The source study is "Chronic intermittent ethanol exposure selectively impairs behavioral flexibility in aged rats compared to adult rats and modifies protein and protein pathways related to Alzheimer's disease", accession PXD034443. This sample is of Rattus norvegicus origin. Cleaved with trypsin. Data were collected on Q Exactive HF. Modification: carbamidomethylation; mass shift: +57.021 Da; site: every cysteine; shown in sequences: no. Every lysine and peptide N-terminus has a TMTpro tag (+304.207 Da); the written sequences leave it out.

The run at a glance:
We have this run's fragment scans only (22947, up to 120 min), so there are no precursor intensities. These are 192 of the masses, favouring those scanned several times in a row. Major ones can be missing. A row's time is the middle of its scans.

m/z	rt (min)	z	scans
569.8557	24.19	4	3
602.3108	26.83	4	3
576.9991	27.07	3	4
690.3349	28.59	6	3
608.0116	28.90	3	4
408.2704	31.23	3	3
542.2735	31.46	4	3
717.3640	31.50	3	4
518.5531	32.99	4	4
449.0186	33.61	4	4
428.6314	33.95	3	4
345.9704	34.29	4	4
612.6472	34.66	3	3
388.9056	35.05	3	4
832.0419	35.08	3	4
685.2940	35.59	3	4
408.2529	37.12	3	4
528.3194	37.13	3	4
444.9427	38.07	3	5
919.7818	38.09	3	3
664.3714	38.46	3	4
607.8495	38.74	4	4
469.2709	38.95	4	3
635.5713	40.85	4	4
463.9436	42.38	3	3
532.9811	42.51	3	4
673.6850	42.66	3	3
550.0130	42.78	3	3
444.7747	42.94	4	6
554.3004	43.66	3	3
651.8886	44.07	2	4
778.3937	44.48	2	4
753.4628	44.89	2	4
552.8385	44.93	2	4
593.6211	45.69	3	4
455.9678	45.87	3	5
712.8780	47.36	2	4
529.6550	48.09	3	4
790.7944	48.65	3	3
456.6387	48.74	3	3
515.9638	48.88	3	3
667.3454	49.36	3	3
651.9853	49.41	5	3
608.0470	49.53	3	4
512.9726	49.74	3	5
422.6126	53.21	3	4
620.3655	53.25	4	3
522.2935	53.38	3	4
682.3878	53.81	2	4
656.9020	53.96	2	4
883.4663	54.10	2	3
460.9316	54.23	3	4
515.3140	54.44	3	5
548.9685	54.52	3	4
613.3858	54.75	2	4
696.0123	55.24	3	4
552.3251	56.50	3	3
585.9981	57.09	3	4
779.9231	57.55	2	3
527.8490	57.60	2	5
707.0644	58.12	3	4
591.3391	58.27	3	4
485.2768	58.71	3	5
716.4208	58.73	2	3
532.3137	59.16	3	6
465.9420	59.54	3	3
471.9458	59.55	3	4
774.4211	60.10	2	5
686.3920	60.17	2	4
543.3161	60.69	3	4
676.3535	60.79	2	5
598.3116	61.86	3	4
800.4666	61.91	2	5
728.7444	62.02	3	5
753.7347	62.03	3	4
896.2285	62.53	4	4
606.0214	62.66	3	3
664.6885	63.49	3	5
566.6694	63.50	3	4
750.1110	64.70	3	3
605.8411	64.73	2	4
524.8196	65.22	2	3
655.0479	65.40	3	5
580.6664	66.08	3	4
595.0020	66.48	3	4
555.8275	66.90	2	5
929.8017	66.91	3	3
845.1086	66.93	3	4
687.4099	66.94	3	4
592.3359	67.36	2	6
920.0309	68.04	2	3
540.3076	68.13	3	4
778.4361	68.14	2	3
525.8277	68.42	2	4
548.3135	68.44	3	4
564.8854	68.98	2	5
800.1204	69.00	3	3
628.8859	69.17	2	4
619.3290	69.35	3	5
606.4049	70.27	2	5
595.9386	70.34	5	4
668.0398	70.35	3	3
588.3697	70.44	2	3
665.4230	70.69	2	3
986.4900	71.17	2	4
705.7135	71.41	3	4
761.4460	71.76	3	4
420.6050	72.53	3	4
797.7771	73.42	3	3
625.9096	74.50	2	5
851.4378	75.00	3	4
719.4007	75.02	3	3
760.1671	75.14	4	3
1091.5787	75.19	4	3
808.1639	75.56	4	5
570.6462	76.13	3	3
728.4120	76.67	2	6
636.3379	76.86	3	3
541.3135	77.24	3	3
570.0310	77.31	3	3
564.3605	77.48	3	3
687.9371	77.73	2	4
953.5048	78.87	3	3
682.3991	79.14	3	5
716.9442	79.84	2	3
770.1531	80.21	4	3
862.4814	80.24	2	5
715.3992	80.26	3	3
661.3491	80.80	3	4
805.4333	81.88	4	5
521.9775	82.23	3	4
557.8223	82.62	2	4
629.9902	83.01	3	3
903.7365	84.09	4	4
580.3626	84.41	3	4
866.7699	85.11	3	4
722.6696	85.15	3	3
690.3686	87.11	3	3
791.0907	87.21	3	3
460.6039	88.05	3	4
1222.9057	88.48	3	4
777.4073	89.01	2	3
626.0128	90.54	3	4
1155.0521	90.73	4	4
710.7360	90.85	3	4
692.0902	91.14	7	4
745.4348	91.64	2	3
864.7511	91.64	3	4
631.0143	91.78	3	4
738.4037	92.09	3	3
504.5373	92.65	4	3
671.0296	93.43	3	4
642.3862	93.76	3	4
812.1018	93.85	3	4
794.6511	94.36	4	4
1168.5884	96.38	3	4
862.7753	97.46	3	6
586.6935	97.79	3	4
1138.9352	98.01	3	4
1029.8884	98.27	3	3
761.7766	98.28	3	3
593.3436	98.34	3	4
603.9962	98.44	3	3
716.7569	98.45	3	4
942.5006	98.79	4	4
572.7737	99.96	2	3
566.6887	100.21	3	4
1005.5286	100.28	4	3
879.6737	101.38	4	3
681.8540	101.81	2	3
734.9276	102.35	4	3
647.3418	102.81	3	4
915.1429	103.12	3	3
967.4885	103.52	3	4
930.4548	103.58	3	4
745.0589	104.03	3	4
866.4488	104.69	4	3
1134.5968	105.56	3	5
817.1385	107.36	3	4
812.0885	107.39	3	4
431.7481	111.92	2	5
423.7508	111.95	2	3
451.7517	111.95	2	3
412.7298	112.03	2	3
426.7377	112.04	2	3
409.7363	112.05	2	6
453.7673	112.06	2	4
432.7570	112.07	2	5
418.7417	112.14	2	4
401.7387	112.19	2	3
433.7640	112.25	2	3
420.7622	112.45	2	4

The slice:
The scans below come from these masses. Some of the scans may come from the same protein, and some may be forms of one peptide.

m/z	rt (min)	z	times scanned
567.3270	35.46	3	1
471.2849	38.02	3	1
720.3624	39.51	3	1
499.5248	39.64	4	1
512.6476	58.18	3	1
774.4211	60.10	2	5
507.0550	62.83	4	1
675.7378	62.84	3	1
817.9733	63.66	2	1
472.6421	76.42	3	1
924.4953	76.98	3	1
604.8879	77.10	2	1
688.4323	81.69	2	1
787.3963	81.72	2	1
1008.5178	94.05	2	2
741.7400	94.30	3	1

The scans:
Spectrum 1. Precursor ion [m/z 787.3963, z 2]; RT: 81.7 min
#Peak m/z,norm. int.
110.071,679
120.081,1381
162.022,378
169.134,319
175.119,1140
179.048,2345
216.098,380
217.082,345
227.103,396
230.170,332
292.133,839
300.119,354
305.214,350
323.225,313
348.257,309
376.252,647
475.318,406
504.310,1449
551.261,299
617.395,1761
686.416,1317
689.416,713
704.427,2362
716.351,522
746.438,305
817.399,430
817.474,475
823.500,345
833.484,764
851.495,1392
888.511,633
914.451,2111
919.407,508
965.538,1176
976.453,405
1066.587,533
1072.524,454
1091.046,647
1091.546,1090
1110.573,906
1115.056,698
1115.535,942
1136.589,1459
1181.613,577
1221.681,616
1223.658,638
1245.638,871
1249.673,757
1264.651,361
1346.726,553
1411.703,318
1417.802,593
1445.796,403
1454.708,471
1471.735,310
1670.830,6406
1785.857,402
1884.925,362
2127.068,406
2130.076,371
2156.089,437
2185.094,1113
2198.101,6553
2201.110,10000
Annotation:
mz,ion
179.048,y1
292.133,y2
376.252,b1
504.310,b2
617.395,b3
704.427,b4
851.495,b5
965.538,b6
1066.587,b7
1181.613,b8
686.416,b4-H2O
833.484,b5-H2O
1264.651,b9-H2O
348.257,a1
823.500,a5
120.081,imm F
305.214,cleaved tag
Shortlist: {"AQLSFNTDTLC": "very high"}

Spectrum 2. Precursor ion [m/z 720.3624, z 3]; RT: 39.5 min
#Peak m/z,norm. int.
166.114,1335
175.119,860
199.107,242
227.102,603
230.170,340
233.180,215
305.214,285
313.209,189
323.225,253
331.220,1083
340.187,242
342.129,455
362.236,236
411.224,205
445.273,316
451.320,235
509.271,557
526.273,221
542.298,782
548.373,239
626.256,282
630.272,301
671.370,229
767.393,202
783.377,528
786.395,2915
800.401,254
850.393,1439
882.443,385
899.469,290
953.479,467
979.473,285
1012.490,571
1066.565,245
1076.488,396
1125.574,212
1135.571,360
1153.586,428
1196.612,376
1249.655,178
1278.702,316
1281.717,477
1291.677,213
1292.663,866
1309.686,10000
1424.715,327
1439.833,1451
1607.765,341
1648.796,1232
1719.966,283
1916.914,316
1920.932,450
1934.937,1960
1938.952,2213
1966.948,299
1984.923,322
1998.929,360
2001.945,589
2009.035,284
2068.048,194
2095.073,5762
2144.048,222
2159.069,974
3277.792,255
Annotation:
mz,ion
175.119,y1
331.220,y2
166.114,y2++
800.401,y6
899.469,y7
542.298,y9++
1309.686,y11
1424.715,y12
362.236,b1
509.271,b2
850.393,b5
1076.488,b7
313.209,y2-H2O
526.273,y4-NH3
783.377,y6-NH3
882.443,y7-NH3
953.479,y8-NH3
1066.565,y9-NH3
1291.677,y11-H2O
1292.663,y11-NH3
445.273,b2-CH4SO
671.370,b4-CH4SO
786.395,b5-CH4SO
1012.490,b7-CH4SO
1125.574,b8-CH4SO
1196.612,b9-CH4SO
1966.948,b15-H2O
2159.069,prec
199.107,int PE-CO
227.102,int PE
340.187,int PEL
342.129,int PED
411.224,int PELA
305.214,cleaved tag
Shortlist: {"GM[+15.9949]PEDPELAVQEPDRR": "very high"}

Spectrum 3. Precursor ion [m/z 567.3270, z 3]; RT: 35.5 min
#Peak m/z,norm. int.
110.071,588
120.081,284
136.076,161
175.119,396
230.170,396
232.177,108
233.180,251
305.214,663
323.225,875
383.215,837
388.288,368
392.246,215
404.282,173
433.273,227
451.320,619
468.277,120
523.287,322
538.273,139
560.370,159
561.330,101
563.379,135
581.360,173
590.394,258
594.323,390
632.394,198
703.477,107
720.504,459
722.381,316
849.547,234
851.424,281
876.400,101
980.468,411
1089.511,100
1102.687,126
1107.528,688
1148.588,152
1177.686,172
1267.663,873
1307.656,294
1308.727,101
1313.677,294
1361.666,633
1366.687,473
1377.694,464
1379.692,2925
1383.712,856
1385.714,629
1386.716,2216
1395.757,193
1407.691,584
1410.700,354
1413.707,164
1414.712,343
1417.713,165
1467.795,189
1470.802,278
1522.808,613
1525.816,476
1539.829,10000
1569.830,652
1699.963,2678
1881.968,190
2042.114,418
Annotation:
mz,ion
451.320,y1
720.504,y3
849.547,y4
1177.686,y7
1308.727,y8
392.246,b1
523.287,b2
594.323,b3
722.381,b4
851.424,b5
980.468,b6
590.394,y2-NH3
703.477,y3-NH3
1699.963,prec
305.214,cleaved tag
Shortlist: {"SMAQEEIRK": "high"}

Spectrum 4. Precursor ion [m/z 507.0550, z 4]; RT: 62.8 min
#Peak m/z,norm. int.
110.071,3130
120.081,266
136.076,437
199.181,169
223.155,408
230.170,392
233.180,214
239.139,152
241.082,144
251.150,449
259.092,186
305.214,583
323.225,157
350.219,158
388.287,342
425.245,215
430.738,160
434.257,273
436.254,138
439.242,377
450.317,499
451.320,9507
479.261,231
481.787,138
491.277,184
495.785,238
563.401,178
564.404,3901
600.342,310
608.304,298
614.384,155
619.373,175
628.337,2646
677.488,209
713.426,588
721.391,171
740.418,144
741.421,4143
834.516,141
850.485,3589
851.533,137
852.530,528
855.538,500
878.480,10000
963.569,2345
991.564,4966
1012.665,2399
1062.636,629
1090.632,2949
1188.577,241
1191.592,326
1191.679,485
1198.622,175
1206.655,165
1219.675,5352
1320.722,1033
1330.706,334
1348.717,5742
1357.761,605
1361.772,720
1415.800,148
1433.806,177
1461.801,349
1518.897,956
Annotation:
mz,ion
451.320,y1
564.404,y2
677.488,y3
434.257,b1
491.277,b2
628.337,b3
741.421,b4
878.480,b5
991.564,b6
1090.632,b7
1219.675,b8
1348.717,b9
1461.801,b10
430.738,b5-H2O++
1330.706,b9-H2O
600.342,a3
713.426,a4
850.485,a5
963.569,a6
1062.636,a7
1191.679,a8
1320.722,a9
1433.806,a10
223.155,int HI-CO
241.082,int EE-H2O
251.150,int HI
259.092,int EE
350.219,int HIV
479.261,int HIVE
110.071,imm H
305.214,cleaved tag
Shortlist: {"EGHIHIVEELLK": "very high"}

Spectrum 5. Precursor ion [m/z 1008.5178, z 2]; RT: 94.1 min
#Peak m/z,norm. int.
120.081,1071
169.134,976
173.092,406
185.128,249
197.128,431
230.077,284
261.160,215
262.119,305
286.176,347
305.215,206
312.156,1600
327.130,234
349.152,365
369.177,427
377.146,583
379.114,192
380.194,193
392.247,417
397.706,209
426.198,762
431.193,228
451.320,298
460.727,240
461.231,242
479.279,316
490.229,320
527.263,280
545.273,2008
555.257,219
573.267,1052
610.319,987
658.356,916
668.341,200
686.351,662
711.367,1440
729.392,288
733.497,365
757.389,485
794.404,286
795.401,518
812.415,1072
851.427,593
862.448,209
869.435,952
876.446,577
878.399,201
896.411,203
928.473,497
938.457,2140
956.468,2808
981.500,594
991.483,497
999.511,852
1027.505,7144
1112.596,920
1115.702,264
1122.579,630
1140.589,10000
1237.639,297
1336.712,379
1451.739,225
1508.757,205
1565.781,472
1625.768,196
Annotation:
mz,ion
876.446,y9
392.247,b1
479.279,b2
610.319,b3
711.367,b4
812.415,b5
869.435,b6
956.468,b7
1027.505,b8
1140.589,b9
1237.639,b10
1336.712,b11
1451.739,b12
1508.757,b13
1565.781,b14
173.092,y2-H2O
286.176,y3-H2O
794.404,b5-H2O
851.427,b6-H2O
938.457,b7-H2O
1122.579,b9-H2O
928.473,a7
1112.596,a9
999.511,prec-H2O++
169.134,int PV-CO
185.128,int AL
197.128,int PV
230.077,int DGG
261.160,int FL
262.119,int GGF
312.156,int PVD
369.177,int PVDG
377.146,int DGGF
426.198,int PVDGG
573.267,int PVDGGF
120.081,imm F
305.215,cleaved tag
Shortlist: {"SSMTTGSALPVDGGFLAT": "very high"}

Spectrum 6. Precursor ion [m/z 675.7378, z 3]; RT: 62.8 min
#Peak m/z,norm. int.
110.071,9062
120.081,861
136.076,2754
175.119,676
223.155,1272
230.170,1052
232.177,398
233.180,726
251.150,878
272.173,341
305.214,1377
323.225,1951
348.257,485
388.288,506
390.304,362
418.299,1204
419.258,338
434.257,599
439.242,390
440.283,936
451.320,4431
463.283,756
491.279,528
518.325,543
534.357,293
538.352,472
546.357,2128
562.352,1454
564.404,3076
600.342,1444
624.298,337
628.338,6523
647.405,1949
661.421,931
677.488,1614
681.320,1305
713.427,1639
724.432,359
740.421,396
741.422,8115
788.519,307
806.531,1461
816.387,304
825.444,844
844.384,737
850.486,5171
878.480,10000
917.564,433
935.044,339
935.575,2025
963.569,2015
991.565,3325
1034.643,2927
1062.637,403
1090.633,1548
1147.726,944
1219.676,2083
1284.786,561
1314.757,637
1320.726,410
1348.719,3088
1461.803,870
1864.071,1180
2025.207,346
Same neutral mass as scan 4, at another charge and at about the same time. The peaks in common include that scan's b6, b7, b8, b9, b10, y1, y2 and y3.
Annotation:
mz,ion
451.320,y1
564.404,y2
677.488,y3
806.531,y4
935.575,y5
1034.643,y6
1147.726,y7
1284.786,y8
434.257,b1
491.279,b2
628.338,b3
741.422,b4
878.480,b5
991.565,b6
1090.633,b7
1219.676,b8
1348.719,b9
1461.803,b10
788.519,y4-H2O
917.564,y5-H2O
463.283,a2
600.342,a3
713.427,a4
850.486,a5
963.569,a6
1062.637,a7
1320.726,a9
2025.207,prec
223.155,int HI-CO
251.150,int HI
110.071,imm H
305.214,cleaved tag
Shortlist: {"EGHIHIVEELLK": "very high"}

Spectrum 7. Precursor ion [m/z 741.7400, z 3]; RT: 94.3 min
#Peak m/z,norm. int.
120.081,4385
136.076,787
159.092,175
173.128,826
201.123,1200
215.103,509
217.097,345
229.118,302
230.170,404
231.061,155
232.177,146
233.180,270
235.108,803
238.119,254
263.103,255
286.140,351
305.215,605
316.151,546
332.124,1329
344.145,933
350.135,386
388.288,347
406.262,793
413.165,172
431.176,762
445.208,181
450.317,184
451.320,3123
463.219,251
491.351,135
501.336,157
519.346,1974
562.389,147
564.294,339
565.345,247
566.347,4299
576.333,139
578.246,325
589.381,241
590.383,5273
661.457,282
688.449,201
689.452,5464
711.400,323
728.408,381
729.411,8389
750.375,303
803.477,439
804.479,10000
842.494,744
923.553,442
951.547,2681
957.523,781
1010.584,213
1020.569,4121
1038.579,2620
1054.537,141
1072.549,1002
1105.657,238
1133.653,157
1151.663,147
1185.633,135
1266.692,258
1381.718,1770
Annotation:
mz,ion
451.320,y1
566.347,y2
729.411,y3
842.494,y4
957.523,y5
1072.549,y6
1185.633,y7
406.262,b1
519.346,b2
590.383,b3
689.452,b4
804.479,b5
951.547,b6
1038.579,b7
1151.663,b8
1266.692,b9
1381.718,b10
711.400,y3-H2O
1054.537,y6-H2O
501.336,b2-H2O
1020.569,b7-H2O
1133.653,b8-H2O
491.351,a2
562.389,a3
661.457,a4
923.553,a6
1010.584,a7
173.128,int SL-CO
201.123,int SL
215.103,int VD
217.097,int FS-H2O
229.118,int LD
231.061,int DD
235.108,int FS
263.103,int DF
286.140,int AVD
316.151,int SLD
332.124,int DFS-H2O
344.145,int LDD
350.135,int DFS
431.176,int SLDD
463.219,int DFSL
120.081,imm F
136.076,imm Y
305.215,cleaved tag
Shortlist: {"TIAVDFSLDDIYDK": "very high"}

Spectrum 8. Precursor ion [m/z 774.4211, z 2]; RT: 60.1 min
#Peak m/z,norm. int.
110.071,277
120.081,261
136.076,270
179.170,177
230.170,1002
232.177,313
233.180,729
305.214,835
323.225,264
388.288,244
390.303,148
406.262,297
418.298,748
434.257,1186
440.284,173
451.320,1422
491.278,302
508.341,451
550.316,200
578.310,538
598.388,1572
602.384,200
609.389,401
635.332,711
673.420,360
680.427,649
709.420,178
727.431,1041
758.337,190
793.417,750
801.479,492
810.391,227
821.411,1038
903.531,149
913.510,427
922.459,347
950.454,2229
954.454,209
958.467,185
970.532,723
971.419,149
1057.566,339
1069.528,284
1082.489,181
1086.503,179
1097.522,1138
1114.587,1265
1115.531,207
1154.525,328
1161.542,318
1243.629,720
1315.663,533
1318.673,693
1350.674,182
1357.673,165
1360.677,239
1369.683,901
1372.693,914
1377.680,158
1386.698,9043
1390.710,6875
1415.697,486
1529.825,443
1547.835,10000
Annotation:
mz,ion
451.320,y1
598.388,y2
727.431,y3
913.510,y4
970.532,y5
1057.566,y6
1114.587,y7
434.257,b1
491.278,b2
578.310,b3
635.332,b4
821.411,b5
950.454,b6
1097.522,b7
709.420,y3-H2O
406.262,a1
550.316,a3
793.417,a5
922.459,a6
1069.528,a7
1547.835,prec
120.081,imm F
305.214,cleaved tag
Shortlist: {"EGSGWEFK": "very high"}

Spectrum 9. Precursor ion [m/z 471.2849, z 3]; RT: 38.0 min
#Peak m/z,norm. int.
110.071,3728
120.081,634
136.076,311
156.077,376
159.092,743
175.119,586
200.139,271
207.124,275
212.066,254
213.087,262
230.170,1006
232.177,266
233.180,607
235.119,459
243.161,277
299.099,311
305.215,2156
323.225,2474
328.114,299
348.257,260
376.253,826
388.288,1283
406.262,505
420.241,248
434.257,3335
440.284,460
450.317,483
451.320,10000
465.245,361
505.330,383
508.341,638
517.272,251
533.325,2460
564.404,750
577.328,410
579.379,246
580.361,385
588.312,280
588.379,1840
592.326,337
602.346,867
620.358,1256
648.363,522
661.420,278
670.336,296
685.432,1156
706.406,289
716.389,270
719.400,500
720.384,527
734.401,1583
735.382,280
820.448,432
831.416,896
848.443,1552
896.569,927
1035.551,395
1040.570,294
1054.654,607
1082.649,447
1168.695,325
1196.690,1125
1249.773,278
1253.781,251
Annotation:
mz,ion
451.320,y1
564.404,y2
434.257,b1
533.325,b2
620.358,b3
734.401,b4
848.443,b5
661.420,y3-NH3
602.346,b3-H2O
716.389,b4-H2O
831.416,b5-NH3
406.262,a1
505.330,a2
706.406,a4
820.448,a5
305.215,cleaved tag
Shortlist: {"EVSNNIK": "very high"}

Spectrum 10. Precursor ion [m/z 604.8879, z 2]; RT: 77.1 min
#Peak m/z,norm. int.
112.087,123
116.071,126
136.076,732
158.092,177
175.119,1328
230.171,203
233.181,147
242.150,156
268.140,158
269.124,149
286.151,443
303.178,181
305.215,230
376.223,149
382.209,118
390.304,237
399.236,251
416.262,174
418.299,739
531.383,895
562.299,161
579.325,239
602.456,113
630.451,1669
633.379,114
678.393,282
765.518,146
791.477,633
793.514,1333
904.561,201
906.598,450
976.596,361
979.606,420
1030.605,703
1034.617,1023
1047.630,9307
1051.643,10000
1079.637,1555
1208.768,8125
Annotation:
mz,ion
175.119,y1
303.178,y2
416.262,y3
579.325,y4
678.393,y5
791.477,y6
418.299,b1
531.383,b2
630.451,b3
793.514,b4
906.598,b5
158.092,y1-NH3
286.151,y2-NH3
399.236,y3-NH3
562.299,y4-NH3
390.304,a1
602.456,a3
765.518,a4
1208.768,prec
376.223,int LVY
112.087,imm R-NH3
136.076,imm Y
305.215,cleaved tag
Shortlist: {"LLVYLQR": "very high"}

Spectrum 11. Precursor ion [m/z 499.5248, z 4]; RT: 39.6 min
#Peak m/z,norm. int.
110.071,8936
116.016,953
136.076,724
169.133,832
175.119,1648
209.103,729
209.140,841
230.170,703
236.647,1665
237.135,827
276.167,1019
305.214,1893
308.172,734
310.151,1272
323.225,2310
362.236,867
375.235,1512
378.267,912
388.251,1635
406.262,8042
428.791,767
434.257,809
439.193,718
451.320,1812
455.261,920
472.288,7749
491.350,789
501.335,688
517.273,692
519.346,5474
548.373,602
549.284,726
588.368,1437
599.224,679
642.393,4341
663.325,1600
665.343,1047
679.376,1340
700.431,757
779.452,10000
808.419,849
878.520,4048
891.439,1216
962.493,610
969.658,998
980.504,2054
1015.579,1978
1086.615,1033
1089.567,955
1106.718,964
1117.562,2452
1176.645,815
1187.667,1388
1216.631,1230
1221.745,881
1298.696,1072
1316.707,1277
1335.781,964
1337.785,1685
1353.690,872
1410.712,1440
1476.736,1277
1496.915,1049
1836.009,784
Annotation:
mz,ion
175.119,y1
276.167,y2
375.235,y3
472.288,y4
236.647,y4++
642.393,y6
779.452,y7
878.520,y8
1015.579,y9
1086.615,y10
1187.667,y11
1316.707,y12
1476.736,y13
406.262,b1
519.346,b2
679.376,b3
808.419,b4
980.504,b6
1117.562,b7
1216.631,b8
1353.690,b9
1410.712,b10
455.261,y4-NH3
1298.696,y12-H2O
501.335,b2-H2O
962.493,b6-H2O
378.267,a1
491.350,a2
1089.567,a7
209.103,int AH
209.140,int HV-CO
237.135,int HV
308.172,int AHV
310.151,int TAH
439.193,int ETAH
110.071,imm H
305.214,cleaved tag
Shortlist: {"TLCETAHVHGLPVTR": "very high"}

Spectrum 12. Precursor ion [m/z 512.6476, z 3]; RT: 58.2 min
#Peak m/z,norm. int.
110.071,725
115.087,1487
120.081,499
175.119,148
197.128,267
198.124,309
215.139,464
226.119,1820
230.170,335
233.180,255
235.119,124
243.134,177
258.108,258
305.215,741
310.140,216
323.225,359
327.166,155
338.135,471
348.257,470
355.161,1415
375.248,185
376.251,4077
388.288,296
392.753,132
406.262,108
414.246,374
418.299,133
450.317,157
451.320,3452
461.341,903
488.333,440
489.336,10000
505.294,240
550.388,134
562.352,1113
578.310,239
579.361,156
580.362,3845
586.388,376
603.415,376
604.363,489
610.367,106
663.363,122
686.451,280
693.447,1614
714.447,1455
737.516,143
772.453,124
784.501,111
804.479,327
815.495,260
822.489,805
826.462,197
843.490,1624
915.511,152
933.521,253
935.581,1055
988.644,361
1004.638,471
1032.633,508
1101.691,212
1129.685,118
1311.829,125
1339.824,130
Annotation:
mz,ion
451.320,y1
580.362,y2
693.447,y3
376.251,b1
505.294,b2
604.363,b3
772.453,b5
843.490,b6
562.352,y2-H2O
348.257,a1
815.495,a6
305.215,cleaved tag
Shortlist: {"AEVPAALEK": "very high"}

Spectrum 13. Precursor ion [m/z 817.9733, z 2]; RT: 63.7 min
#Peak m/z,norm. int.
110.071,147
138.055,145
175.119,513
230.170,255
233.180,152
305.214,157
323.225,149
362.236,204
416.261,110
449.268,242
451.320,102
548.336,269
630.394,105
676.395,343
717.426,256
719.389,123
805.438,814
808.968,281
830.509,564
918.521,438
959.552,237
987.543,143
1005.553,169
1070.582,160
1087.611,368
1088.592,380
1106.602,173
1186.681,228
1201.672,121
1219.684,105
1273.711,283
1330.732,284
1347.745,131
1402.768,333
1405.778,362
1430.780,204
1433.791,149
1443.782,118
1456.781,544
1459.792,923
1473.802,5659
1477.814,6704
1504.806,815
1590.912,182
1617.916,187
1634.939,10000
Annotation:
mz,ion
175.119,y1
416.261,y3
630.394,y5
717.426,y6
830.509,y7
959.552,y8
1087.611,y9
1186.681,y10
1273.711,y11
362.236,b1
449.268,b2
548.336,b3
676.395,b4
805.438,b5
918.521,b6
1005.553,b7
1106.602,b8
1219.684,b9
1347.745,b10
1070.582,y9-NH3
987.543,b7-H2O
1088.592,b8-H2O
1201.672,b9-H2O
808.968,prec-H2O++
1634.939,prec
305.214,cleaved tag
Shortlist: {"GSVQELSTIQIR": "very high"}

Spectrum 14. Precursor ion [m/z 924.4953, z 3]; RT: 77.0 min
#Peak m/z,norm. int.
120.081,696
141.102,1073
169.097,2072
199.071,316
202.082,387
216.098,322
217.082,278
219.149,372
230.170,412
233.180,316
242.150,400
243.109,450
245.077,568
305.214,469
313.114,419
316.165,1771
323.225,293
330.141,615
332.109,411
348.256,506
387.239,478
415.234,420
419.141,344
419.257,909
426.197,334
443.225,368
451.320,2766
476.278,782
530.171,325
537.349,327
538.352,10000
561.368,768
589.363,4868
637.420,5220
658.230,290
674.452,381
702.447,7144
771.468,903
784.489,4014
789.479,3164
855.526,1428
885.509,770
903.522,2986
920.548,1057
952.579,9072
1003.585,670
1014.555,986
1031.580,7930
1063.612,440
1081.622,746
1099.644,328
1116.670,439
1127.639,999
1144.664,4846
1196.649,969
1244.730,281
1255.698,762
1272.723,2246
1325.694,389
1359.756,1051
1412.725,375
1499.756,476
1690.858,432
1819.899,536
Annotation:
mz,ion
451.320,y1
538.352,y2
637.420,y3
784.489,y4
855.526,y5
952.579,y6
1081.622,y7
1196.649,y8
1325.694,y9
1412.725,y10
1499.756,y11
419.257,b1
476.278,b2
589.363,b3
702.447,b4
789.479,b5
903.522,b6
1031.580,b7
1144.664,b8
1272.723,b9
1359.756,b10
1690.858,b13
1819.899,b14
1063.612,y7-H2O
771.468,b5-H2O
885.509,b6-H2O
1014.555,b7-NH3
1127.639,b8-NH3
1255.698,b9-NH3
561.368,a3
674.452,a4
1003.585,a7
1116.670,a8
1244.730,a9
141.102,int PA-CO
169.097,int PA
199.071,int SE-H2O
202.082,int SN
216.098,int QS
217.082,int SE
242.150,int QL
243.109,int NQ
245.077,int ED
316.165,int PAF
330.141,int SNQ
332.109,int SED
415.234,int PAFV
419.141,int SSED
443.225,int LSNQ
120.081,imm F
305.214,cleaved tag
Shortlist: {"NGLLSNQLQSSEDEPAFVSK": "very high"}

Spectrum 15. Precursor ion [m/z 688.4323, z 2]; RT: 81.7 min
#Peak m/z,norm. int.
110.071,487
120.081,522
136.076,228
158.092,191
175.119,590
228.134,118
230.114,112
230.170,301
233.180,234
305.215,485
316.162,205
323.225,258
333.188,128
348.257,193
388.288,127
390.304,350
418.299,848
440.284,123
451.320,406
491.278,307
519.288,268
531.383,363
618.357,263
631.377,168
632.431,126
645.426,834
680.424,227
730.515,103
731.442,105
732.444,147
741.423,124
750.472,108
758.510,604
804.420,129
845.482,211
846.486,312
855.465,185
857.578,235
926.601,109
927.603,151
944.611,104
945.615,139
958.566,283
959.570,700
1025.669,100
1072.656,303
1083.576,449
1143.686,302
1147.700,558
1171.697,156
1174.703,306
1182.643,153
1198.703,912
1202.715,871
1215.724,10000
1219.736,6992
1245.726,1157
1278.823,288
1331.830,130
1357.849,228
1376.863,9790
Annotation:
mz,ion
175.119,y1
333.188,y3
519.288,y5
618.357,y6
731.442,y7
845.482,y8
958.566,y9
418.299,b1
531.383,b2
645.426,b3
758.510,b4
857.578,b5
944.611,b6
158.092,y1-NH3
316.162,y3-NH3
926.601,b6-H2O
1025.669,b7-H2O
390.304,a1
730.515,a4
305.215,cleaved tag
Shortlist: {"LLNIVSVTGR": "high"}

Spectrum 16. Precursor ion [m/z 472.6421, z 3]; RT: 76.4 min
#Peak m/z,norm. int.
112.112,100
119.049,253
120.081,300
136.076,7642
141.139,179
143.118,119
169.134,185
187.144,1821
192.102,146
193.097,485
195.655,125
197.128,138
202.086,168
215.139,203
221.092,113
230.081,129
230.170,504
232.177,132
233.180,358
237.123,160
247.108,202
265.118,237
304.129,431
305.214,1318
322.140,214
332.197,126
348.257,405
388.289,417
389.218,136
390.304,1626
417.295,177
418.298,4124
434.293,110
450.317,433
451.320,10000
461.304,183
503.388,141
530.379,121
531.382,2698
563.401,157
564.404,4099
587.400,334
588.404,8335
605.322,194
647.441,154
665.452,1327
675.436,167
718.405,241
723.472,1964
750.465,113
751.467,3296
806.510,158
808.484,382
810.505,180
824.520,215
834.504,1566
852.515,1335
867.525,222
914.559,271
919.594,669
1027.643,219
Annotation:
mz,ion
451.320,y1
564.404,y2
665.452,y3
418.298,b1
531.382,b2
588.404,b3
751.467,b4
852.515,b5
434.293,y1-NH3
647.441,y3-H2O
810.505,y4-H2O
867.525,y5-H2O
834.504,b5-H2O
390.304,a1
503.388,a2
723.472,a4
824.520,a5
187.144,int TL-CO
193.097,int GY-CO
197.128,int TL-H2O
215.139,int TL
221.092,int GY
237.123,int YT-CO
247.108,int YT-H2O
265.118,int YT
304.129,int GYT-H2O
322.140,int GYT
136.076,imm Y
305.214,cleaved tag
Shortlist: {"ILGYTLK": "very high"}

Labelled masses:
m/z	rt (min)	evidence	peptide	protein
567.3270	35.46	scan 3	SMAQEEIRK	Abca2
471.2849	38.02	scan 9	EVSNNIK	Hsd17b12
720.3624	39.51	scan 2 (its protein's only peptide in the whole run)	GM[+15.9949]PEDPELAVQEPDRR	Slc25a44 (rests on one peptide)
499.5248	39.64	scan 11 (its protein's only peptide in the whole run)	TLCETAHVHGLPVTR	Sin3b (rests on one peptide)
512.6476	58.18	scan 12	AEVPAALEK	Thtpa
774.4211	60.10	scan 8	EGSGWEFK	Thtpa
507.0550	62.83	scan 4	EGHIHIVEELLK	Kidins220
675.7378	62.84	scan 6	EGHIHIVEELLK	Kidins220
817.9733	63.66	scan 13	GSVQELSTIQIR	Kcnd2
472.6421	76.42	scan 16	ILGYTLK	Kcnd2 (or a close relative)
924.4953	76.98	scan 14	NGLLSNQLQSSEDEPAFVSK	Kcnd2
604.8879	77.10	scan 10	LLVYLQR	Thtpa
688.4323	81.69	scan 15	LLNIVSVTGR	Kidins220
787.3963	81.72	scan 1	AQLSFNTDTLC	Abca2
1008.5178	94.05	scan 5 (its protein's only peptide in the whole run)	SSMTTGSALPVDGGFLAT	Dcxr (rests on one peptide)
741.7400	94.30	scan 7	TIAVDFSLDDIYDK	Hsd17b12

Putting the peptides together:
- Scans 1 and 3: 2 peptides of ATP-binding cassette sub-family A member 2 (Abca2, Q9ESR9). These scans cover residues 1093-1101 and 2424-2434 of its 2434 residues.
- Scans 4, 6 and 15: 2 peptides of Kinase D-interacting substrate of 220 kDa (Kidins220, Q9EQG6). These scans cover residues 81-92 and 942-951 of its 1762 residues.
- Scans 7 and 9: 2 peptides of Very-long-chain 3-oxoacyl-CoA reductase (Hsd17b12, Q6P7R8). These scans cover residues 89-95 and 104-117 of its 312 residues.
- Scans 8, 10 and 12: 3 peptides of Thiamine-triphosphatase (Thtpa, Q8CGV7). These scans cover residues 58-65, 166-174 and 194-200 of its 224 residues.
- Scans 13, 14 and 16: 3 peptides of A-type voltage-gated potassium channel KCND2 (Kcnd2, Q63881). These scans cover residues 312-318, 450-469 and 551-562 of its 630 residues. 1 of the peptides could also come from a close relative.